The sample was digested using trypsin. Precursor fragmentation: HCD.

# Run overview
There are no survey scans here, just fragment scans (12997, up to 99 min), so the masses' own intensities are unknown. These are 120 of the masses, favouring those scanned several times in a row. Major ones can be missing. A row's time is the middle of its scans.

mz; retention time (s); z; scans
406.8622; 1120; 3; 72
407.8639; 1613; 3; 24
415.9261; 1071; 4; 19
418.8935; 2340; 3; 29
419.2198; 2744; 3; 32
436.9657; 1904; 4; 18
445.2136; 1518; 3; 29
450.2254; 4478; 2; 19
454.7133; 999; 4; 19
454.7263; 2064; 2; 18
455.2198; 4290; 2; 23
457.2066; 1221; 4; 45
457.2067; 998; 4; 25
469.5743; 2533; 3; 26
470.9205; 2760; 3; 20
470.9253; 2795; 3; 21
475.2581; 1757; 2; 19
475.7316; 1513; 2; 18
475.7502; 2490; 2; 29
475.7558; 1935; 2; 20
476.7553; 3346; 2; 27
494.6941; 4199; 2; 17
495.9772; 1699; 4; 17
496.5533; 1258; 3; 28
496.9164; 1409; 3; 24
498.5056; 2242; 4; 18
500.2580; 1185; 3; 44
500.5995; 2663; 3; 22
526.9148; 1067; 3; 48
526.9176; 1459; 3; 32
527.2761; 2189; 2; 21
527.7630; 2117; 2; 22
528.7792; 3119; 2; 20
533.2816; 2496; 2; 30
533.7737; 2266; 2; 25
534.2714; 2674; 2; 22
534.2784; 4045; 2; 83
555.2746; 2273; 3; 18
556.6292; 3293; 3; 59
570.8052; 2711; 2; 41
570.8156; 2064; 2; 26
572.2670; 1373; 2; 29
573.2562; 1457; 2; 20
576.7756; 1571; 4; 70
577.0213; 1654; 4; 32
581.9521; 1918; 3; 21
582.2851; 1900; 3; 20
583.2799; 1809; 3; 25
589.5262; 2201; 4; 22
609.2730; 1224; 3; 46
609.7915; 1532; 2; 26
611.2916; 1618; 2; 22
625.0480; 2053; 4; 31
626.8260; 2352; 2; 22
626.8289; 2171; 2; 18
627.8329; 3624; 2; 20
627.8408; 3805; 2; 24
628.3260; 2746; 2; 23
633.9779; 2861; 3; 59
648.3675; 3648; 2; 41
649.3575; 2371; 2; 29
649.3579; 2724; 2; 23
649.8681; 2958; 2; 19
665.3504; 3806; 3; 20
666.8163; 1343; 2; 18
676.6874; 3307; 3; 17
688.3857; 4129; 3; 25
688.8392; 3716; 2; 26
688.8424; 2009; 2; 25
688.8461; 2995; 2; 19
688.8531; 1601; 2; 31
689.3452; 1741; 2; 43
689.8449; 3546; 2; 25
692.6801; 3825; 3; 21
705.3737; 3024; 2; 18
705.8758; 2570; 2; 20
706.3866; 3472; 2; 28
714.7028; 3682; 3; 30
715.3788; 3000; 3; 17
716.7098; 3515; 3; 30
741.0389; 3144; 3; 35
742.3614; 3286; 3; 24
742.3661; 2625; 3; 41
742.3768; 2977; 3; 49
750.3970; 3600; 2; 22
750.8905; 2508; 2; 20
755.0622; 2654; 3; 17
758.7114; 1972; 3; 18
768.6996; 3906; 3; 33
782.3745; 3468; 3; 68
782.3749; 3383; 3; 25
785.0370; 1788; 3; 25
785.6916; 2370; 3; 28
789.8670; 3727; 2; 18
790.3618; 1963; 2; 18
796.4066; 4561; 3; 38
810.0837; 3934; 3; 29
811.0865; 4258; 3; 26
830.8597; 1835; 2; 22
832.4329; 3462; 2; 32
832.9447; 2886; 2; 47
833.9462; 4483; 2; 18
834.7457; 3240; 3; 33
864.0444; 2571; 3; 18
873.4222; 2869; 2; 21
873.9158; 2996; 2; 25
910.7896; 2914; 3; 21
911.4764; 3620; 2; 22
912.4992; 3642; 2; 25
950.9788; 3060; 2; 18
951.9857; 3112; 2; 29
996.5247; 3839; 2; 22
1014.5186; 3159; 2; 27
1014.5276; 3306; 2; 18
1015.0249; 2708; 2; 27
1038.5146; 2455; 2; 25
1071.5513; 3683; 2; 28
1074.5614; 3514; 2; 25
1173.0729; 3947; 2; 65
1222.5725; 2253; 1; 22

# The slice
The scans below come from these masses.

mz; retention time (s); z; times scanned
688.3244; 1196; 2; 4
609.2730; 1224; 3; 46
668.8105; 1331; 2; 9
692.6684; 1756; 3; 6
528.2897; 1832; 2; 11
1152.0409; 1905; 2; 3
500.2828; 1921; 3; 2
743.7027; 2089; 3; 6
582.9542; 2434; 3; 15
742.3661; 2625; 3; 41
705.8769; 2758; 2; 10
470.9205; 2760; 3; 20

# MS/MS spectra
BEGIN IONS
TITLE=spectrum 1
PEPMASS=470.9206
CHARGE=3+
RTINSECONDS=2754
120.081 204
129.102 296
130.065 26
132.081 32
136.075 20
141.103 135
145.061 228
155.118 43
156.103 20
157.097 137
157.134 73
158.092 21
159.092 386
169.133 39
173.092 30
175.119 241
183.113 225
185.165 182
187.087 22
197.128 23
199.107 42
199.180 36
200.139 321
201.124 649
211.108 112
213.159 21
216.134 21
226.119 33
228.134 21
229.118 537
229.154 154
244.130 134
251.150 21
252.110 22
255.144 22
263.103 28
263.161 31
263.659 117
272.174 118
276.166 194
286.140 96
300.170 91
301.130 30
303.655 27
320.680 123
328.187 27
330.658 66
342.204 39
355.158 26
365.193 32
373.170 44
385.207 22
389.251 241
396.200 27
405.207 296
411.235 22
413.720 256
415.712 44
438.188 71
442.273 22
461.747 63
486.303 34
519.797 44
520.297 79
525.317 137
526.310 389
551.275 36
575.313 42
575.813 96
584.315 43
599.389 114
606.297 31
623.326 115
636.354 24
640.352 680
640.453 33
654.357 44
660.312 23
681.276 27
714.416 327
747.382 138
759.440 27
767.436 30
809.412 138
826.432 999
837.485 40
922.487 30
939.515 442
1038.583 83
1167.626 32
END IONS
Best hit: SGVEVIWNHITR
Match probability: 0.99
Next best: none found
What each peak is:
mz,ion
129.102,internal-GV-CO
145.061,b2+
157.097,internal-GV
158.092,y1-NH3+
159.092,immonium W
175.119,y1+
185.165,internal-VI-CO
201.124,internal-VE-CO
211.108,internal-VE-H2O
213.159,internal-VI
216.134,a3+
226.119,b3-H2O+
229.118,internal-VE
244.130,b3+
251.150,internal-HI
252.110,internal-NH
255.144,y4-NH3++
263.659,y4++
272.174,internal-IW-CO
276.166,y2+
286.140,internal-GVE
300.170,internal-IW
301.130,internal-WN
320.680,y5++
328.187,internal-VEV
342.204,internal-EVI
355.158,b4-H2O+
365.193,internal-NHI
373.170,b4+
385.207,internal-GVEV
389.251,y3+
405.207,y6-NH3++
413.720,y6++
438.188,internal-WNH
461.747,y7-NH3++
519.797,y8++
526.310,y4+
551.275,internal-IWNH
575.313,y9-H2O++
584.315,y9++
623.326,y5-NH3+
640.352,y5+
809.412,y6-NH3+
826.432,y6+
922.487,y7-NH3+
939.515,y7+
1038.583,y8+
1167.626,y9+

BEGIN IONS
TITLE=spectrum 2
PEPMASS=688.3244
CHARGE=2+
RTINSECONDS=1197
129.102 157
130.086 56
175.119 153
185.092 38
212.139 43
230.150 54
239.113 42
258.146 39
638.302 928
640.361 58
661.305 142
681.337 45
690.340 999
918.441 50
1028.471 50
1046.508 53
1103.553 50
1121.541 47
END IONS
Best hit: no peptide assigned

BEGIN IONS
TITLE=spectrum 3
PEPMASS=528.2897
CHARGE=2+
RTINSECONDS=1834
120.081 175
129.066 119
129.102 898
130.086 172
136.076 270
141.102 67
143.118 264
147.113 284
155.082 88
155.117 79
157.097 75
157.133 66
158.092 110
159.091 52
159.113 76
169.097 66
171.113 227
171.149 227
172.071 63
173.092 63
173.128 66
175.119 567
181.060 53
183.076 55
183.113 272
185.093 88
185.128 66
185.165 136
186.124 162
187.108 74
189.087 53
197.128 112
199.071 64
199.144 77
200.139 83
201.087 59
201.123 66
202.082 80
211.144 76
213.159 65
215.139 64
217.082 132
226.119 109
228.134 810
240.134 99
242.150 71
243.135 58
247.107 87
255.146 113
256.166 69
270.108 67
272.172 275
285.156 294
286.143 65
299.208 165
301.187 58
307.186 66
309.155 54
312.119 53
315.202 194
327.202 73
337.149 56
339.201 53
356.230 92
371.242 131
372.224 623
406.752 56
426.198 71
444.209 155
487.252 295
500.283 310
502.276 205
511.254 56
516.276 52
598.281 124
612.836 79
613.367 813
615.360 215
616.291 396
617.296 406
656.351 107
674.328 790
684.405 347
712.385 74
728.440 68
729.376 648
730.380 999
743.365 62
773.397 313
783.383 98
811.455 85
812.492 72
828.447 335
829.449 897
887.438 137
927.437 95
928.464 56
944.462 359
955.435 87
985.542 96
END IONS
Best hit: AGVVLEDGPAK
Match probability: 0.99
Next best: none found
What each peak is:
mz,ion
129.066,b2+
129.102,y1-H2O+
130.086,y1-NH3+
147.113,y1+
200.139,a3+
201.123,y2-NH3+
226.119,internal-GPA
228.134,b3+
256.166,internal-GVV
270.108,internal-DGP
299.208,a4+
315.202,y3+
327.202,b4+
372.224,y4+
487.252,y5+
598.281,y6-H2O+
616.291,y6+
729.376,y7+
828.447,y8+

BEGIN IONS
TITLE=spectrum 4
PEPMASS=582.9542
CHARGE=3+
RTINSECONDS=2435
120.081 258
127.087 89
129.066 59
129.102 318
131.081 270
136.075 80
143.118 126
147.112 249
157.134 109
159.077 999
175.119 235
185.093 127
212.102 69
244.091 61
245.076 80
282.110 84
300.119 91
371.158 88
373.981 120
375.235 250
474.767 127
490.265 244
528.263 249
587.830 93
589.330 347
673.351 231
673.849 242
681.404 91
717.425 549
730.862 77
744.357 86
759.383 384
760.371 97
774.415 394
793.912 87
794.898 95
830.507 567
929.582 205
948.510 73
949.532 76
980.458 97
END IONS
Best hit: TGAGDGDDEVLKVDLSR
Match probability: 0.99
Next best: none found
What each peak is:
mz,ion
129.066,internal-GA
131.081,a2+
159.077,b2+
175.119,y1+
212.102,b3-H2O+
244.091,internal-AGD
245.076,internal-DE
375.235,y3+
490.265,y4+
589.330,y5+
673.351,y12++
673.849,y12++ M+1
717.425,y6+
730.862,y13++
759.383,y14++
794.898,y15++
830.507,y7+
929.582,y8+

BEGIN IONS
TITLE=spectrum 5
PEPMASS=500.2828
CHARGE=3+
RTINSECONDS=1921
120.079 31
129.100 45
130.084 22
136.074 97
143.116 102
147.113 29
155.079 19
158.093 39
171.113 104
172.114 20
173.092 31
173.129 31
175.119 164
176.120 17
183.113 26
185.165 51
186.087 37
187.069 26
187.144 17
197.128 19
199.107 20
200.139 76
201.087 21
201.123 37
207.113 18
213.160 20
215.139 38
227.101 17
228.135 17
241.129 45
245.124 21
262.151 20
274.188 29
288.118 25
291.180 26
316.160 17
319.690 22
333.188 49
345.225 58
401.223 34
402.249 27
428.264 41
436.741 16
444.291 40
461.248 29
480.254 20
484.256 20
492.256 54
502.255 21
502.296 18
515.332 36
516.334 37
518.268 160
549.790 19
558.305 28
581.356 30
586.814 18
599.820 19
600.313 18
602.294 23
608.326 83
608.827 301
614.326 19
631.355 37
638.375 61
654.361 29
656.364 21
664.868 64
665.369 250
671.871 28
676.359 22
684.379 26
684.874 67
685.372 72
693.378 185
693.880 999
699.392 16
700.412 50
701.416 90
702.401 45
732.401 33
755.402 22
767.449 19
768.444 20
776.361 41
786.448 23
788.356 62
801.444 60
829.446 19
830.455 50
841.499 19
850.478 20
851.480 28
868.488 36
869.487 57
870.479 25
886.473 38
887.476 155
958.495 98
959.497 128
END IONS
Best hit: LGITRPQ(+0.98)TLGQASR
Match probability: 0.98
Next best: none found
What each peak is:
mz,ion
143.116,a2+
158.093,y1-NH3+
171.113,b2+
175.119,y1+
245.124,y2-NH3+
262.151,y2+
316.160,y3-NH3+
333.188,y3+
428.264,internal-GITR
461.248,y4+
518.268,y5+
608.326,y11++
614.326,y6-NH3+
631.355,y6+
664.868,y12++
684.379,y13-H2O++
693.378,y13++
732.401,y7+
767.449,b7+
850.478,b8-H2O+
868.488,b8+
958.495,y9+

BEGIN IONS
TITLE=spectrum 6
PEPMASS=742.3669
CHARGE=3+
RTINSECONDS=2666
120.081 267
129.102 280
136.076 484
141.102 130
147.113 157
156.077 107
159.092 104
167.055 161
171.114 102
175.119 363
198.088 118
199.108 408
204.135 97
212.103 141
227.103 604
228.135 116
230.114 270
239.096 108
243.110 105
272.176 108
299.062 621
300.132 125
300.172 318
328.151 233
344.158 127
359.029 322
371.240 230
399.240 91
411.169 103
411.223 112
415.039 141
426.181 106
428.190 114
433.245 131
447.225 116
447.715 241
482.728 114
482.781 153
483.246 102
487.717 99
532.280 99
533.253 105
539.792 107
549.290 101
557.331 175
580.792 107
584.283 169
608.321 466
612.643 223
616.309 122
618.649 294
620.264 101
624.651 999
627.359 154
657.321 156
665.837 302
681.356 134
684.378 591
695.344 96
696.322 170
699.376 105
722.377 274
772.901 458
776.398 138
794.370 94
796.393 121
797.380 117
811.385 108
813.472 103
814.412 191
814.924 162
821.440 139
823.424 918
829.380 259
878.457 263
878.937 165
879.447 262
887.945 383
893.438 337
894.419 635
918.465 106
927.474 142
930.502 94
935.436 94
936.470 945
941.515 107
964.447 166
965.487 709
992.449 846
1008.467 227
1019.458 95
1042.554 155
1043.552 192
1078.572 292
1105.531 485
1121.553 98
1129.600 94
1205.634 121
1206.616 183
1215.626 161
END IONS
Best hit: (-17.03)-QELPETELSHLSGHGGAQPVR
Match probability: 0.99
Next best: none found
What each peak is:
mz,ion
175.119,y1+
328.151,internal-PET
371.240,y3+
411.223,y8++
483.246,y10++
539.792,y11++
608.321,y12++
624.651,y18+++
627.359,y6+
684.378,y7+
699.376,y14-H2O++
772.901,y15++
814.412,y16-H2O++
821.440,y8+
823.424,y16++
878.457,y9+
878.937,y17-H2O++
887.945,y17++
927.474,y18-H2O++
936.470,y18++
965.487,y10+
992.449,b9-H2O+
1078.572,y11+
1215.626,y12+
Probably co-isolated: VAFHESTGYLLNPTYEQQK [z=3] - y1+ 147.113, b2+ 171.114, b5+ 584.283, b8+ 829.380, y7+ 893.438, b10+ 1105.531

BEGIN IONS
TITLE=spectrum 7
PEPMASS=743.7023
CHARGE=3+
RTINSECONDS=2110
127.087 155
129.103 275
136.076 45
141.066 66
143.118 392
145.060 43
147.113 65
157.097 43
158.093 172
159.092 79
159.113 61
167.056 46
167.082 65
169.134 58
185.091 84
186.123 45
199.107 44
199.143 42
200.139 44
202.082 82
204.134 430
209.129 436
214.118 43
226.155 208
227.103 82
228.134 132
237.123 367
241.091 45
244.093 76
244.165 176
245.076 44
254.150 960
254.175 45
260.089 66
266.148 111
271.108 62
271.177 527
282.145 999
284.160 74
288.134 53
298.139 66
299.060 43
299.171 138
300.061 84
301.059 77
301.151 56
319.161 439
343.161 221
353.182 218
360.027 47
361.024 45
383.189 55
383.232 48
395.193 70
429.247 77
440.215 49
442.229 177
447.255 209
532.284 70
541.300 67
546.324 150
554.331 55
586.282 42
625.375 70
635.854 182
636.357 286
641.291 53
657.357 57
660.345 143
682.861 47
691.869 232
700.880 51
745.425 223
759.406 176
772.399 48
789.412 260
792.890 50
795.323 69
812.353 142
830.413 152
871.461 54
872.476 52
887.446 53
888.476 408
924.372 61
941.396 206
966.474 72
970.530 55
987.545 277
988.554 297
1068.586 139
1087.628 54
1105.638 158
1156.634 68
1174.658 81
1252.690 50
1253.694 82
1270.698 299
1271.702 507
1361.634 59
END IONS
Best hit: none found

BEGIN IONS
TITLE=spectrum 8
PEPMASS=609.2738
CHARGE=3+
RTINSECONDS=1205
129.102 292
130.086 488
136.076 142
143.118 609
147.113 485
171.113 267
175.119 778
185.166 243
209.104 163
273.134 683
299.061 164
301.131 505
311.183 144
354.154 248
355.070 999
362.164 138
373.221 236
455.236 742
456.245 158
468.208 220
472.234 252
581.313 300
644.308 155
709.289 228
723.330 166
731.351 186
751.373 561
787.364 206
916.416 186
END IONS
Best hit: no confident match

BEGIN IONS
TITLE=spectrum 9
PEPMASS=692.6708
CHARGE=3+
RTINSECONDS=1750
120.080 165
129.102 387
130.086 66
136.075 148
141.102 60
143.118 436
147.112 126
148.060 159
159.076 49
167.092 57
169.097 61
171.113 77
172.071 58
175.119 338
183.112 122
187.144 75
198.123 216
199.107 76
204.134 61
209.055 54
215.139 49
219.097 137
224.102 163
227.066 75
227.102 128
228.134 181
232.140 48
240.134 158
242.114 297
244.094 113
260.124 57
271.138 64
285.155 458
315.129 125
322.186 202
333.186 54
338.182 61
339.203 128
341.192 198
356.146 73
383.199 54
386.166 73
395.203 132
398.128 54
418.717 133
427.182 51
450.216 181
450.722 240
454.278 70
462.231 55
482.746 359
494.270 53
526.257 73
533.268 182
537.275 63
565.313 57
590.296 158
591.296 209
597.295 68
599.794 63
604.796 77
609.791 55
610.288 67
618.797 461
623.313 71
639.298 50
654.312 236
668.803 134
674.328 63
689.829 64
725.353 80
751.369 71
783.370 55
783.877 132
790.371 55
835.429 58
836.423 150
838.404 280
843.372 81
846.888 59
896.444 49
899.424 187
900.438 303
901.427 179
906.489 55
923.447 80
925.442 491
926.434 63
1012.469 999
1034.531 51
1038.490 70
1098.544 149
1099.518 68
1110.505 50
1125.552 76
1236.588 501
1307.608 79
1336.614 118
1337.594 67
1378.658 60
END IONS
Best hit: LNGVNEAAAPTDEEKAQYR
Match probability: 0.99
Next best: none found
What each peak is:
mz,ion
136.075,immonium Y
175.119,y1+
228.134,b2+
240.134,internal-AAP
271.138,internal-NGV
285.155,b3+
315.129,internal-NEA
333.186,y5++
338.182,y2+
386.166,internal-NEAA
462.231,y7++
537.275,y4+
609.791,y10-H2O++
610.288,b6-NH3+
618.797,y10++
654.312,y11++
689.829,y12++
725.353,y13++
751.369,b8-H2O+
846.888,y15++
896.444,y16++
923.447,y7+
1038.490,y8+
1236.588,y10+
1307.608,y11+
1378.658,y12+

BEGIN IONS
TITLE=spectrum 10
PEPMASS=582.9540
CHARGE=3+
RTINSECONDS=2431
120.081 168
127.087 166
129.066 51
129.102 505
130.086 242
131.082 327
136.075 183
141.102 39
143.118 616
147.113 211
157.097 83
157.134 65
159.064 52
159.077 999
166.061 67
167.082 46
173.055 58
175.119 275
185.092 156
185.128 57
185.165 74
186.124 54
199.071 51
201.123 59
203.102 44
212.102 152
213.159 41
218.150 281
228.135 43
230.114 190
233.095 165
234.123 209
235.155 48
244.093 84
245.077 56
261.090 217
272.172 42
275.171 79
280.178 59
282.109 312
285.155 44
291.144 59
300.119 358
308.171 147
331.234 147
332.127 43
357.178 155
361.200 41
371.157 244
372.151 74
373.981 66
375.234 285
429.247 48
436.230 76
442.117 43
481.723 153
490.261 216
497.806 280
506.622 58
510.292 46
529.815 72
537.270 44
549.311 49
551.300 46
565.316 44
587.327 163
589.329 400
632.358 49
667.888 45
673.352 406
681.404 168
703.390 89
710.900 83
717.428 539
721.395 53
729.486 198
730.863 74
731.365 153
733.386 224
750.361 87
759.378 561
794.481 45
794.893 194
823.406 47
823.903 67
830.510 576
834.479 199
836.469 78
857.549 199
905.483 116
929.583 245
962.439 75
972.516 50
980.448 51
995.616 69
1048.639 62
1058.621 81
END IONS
The same precursor as scan 4 and at about the same time. Recurring here: that scan's y5+, y6+, y7+, y8+, y12++, y13++, y14++ and y15++.
Best hit: TGAGDGDDEVLKVDLSR
Match probability: 0.99
Next best: none found
What each peak is:
mz,ion
131.082,a2+
159.077,b2+
175.119,y1+
212.102,b3-H2O+
230.114,b3+
244.093,internal-AGD
375.234,y3+
490.261,y4+
529.815,y9++
587.327,y10++
589.329,y5+
673.352,y12++
717.428,y6+
730.863,y13++
759.378,y14++
794.893,y15++
823.406,y16++
823.903,y16++ M+1
830.510,y7+
929.583,y8+
1058.621,y9+

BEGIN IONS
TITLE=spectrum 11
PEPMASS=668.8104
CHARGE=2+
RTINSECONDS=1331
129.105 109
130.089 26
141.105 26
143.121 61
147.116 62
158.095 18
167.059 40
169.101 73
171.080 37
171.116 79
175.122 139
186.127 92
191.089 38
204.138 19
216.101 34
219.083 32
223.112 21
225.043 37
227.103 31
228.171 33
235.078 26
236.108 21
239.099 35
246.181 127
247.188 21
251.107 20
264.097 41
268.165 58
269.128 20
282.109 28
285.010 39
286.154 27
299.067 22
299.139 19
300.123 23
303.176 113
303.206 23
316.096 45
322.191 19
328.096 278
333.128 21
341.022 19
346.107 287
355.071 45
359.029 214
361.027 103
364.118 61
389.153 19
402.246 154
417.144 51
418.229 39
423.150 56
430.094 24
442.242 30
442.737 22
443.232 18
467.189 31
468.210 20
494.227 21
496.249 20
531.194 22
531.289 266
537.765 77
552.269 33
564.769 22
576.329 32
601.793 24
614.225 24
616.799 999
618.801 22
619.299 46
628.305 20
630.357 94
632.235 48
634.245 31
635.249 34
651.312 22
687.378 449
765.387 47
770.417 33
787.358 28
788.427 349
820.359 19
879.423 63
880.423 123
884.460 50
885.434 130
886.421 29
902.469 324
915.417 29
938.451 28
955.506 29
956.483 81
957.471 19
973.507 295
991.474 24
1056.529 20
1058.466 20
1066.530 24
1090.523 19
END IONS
Best hit: ESM(+15.99)ANTGVEVQR
Match probability: 0.99
Next best: none found
What each peak is:
mz,ion
286.154,y2-NH3+
303.176,y2+
346.107,b3-H2O+
364.118,b3+
402.246,y3+
417.144,b4-H2O+
442.737,y8-H2O++
531.289,y4+
630.357,y5+
632.235,b6-H2O+
687.378,y6+
770.417,y7-H2O+
788.427,y7+
884.460,y8-H2O+
902.469,y8+
956.483,y9-NH3+
973.507,y9+

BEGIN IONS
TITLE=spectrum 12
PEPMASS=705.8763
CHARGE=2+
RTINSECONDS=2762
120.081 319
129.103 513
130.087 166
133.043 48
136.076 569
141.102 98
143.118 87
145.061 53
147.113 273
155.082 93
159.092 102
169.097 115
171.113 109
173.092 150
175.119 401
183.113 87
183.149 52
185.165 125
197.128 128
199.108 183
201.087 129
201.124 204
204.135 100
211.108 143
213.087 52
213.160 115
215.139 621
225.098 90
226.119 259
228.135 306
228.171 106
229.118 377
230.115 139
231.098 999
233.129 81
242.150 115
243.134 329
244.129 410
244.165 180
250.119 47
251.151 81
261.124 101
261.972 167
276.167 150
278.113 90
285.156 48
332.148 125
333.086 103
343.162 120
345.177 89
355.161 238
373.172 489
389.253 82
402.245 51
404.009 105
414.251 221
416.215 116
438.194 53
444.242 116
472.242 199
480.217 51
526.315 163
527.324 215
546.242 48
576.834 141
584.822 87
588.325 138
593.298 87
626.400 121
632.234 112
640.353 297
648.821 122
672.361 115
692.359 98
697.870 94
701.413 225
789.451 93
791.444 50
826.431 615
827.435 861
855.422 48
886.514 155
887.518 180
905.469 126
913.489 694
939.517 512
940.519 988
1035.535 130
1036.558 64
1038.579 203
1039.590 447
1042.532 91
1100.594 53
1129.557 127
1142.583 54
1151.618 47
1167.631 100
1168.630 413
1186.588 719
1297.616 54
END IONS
The same neutral mass as scan 1, at another charge and at about the same time. Shared peaks include that scan's y2+, y3+, y4+, y5+, y6+, y7+, y8+ and y9+.
Best hit: SGVEVIWNHITR
Match probability: 0.99
Next best: none found
What each peak is:
mz,ion
145.061,b2+
159.092,immonium W
175.119,y1+
226.119,b3-H2O+
244.129,b3+
276.167,y2+
345.177,a4+
355.161,b4-H2O+
373.172,b4+
389.253,y3+
444.242,a5+
472.242,b5+
526.315,y4+
640.353,y5+
826.431,y6+
939.517,y7+
1038.579,y8+
1167.631,y9+

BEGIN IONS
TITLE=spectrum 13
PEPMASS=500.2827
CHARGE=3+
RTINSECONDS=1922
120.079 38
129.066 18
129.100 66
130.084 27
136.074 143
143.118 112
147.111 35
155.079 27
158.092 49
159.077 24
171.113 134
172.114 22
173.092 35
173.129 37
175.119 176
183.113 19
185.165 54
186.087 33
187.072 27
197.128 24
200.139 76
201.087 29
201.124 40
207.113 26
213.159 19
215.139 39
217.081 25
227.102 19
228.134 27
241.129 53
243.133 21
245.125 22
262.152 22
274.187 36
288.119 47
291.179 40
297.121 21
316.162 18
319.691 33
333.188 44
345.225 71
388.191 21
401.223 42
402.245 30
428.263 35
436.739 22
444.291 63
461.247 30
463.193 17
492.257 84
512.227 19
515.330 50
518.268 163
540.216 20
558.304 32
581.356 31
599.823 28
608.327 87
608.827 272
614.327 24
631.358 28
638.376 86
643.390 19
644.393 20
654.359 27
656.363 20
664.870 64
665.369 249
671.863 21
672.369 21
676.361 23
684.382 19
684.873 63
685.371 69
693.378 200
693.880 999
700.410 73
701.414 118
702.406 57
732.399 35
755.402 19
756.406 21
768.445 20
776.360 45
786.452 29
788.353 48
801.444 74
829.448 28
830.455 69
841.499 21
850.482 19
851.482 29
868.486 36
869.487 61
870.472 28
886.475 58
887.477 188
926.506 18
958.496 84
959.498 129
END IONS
Same precursor as scan 5 and at about the same time. The peaks in common include scan 5's y4+, y5+, y6+, y7+, y9+, y11++, y12++ and y13++.
Best hit: LGITRPQ(+0.98)TLGQASR
Match probability: 0.98
Next best: none found
What each peak is:
mz,ion
143.118,a2+
158.092,y1-NH3+
171.113,b2+
175.119,y1+
245.125,y2-NH3+
262.152,y2+
316.162,y3-NH3+
333.188,y3+
428.263,internal-GITR
461.247,y4+
518.268,y5+
608.327,y11++
614.327,y6-NH3+
631.358,y6+
664.870,y12++
693.378,y13++
732.399,y7+
850.482,b8-H2O+
868.486,b8+
958.496,y9+

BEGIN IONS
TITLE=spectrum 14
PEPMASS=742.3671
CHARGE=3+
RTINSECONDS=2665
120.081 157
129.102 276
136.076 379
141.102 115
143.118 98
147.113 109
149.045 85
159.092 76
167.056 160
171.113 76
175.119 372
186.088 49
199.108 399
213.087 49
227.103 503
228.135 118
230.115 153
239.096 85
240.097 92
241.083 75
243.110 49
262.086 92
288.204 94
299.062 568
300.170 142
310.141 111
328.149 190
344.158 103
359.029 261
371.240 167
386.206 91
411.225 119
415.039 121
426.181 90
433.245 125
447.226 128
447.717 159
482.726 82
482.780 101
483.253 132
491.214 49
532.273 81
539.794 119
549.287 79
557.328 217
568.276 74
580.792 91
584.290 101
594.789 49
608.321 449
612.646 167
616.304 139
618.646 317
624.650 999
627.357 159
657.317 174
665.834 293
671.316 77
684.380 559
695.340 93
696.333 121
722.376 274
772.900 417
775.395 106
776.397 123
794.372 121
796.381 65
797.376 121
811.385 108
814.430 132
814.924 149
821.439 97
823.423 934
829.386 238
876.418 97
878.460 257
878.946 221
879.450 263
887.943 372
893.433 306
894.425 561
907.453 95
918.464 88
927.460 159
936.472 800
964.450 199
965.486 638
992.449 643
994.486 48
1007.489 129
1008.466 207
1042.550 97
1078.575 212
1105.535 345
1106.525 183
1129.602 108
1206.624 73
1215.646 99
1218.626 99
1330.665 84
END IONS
Same precursor as scan 6 and at about the same time. Recurring here: scan 6's y11++, y12+, y12++, y15++, y16++, y17++, y18++ and y18+++.
Best hit: (-17.03)-QELPETELSHLSGHGGAQPVR
Match probability: 0.99
Next best: none found
What each peak is:
mz,ion
175.119,y1+
186.088,internal-GGA
213.087,a2+
241.083,b2+
310.141,internal-PET-H2O
328.149,internal-PET
371.240,y3+
411.225,y8++
483.253,y10++
539.794,y11++
608.321,y12++
624.650,y18+++
627.357,y6+
684.380,y7+
772.900,y15++
821.439,y8+
823.423,y16++
878.460,y9+
878.946,y17-H2O++
879.450,y17-H2O++ M+1
887.943,y17++
927.460,y18-H2O++
936.472,y18++
965.486,y10+
992.449,b9-H2O+
1078.575,y11+
1215.646,y12+
Probably co-isolated: VAFHESTGYLLNPTYEQQK [z=3] - y1+ 147.113, b2+ 171.113, y4+ 532.273, b6+ 671.316, y5+ 695.340, y6+ 796.381, b8+ 829.386, y7+ 893.433, b10+ 1105.535

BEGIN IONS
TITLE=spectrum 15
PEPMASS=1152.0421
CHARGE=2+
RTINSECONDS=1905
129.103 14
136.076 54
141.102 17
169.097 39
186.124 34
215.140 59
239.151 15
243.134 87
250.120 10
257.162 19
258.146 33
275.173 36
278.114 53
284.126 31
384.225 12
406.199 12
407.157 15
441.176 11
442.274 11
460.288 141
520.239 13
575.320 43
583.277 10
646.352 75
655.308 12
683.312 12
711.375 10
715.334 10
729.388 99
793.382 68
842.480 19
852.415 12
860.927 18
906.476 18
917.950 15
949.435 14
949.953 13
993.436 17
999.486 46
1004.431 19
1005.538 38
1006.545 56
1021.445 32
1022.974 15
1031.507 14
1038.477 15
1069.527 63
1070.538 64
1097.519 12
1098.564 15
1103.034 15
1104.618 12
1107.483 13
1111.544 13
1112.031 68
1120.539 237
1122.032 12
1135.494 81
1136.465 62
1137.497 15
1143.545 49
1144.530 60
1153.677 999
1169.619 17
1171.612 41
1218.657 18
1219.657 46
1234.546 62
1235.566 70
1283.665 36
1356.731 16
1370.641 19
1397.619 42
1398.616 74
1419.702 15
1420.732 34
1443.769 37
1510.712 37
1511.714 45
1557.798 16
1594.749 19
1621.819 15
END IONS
Best hit: LEYNYNSHNVYIM(+15.99)ADK(+57.02)QK
Match probability: 0.75
Next best: none found
What each peak is:
mz,ion
129.103,y1-H2O+
136.076,immonium Y
215.140,a2+
243.134,b2+
257.162,y2-H2O+
258.146,y2-NH3+
275.173,y2+
406.199,b3+
407.157,internal-EYN
441.176,internal-YNY
460.288,y3+
520.239,b4+
575.320,y4+
646.352,y5+
655.308,a5+
683.312,b5+
729.388,y6-CH4SO+
793.382,y6+
842.480,y7-CH4SO+
906.476,y7+
949.435,y15++
1004.431,b8-NH3+
1005.538,y8-CH4SO+
1021.445,b8+
1069.527,y8+
1070.538,y8+ M+1
1107.483,a9+
1135.494,b9+
1143.545,p-NH3++
1218.657,y10-CH4SO+
1234.546,b10+
1397.619,b11+
1419.702,y11+
1510.712,b12+
1511.714,b12+ M+1

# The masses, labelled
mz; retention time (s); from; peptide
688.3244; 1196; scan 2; unknown
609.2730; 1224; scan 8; unknown
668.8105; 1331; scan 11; ESM(+15.99)ANTGVEVQR
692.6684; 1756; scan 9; LNGVNEAAAPTDEEKAQYR
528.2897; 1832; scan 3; AGVVLEDGPAK
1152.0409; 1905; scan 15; LEYNYNSHNVYIM(+15.99)ADK(+57.02)QK (uncertain)
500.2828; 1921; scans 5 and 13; LGITRPQ(+0.98)TLGQASR
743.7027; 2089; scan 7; unknown
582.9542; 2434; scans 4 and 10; TGAGDGDDEVLKVDLSR
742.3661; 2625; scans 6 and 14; (-17.03)-QELPETELSHLSGHGGAQPVR
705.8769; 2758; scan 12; SGVEVIWNHITR
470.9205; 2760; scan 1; SGVEVIWNHITR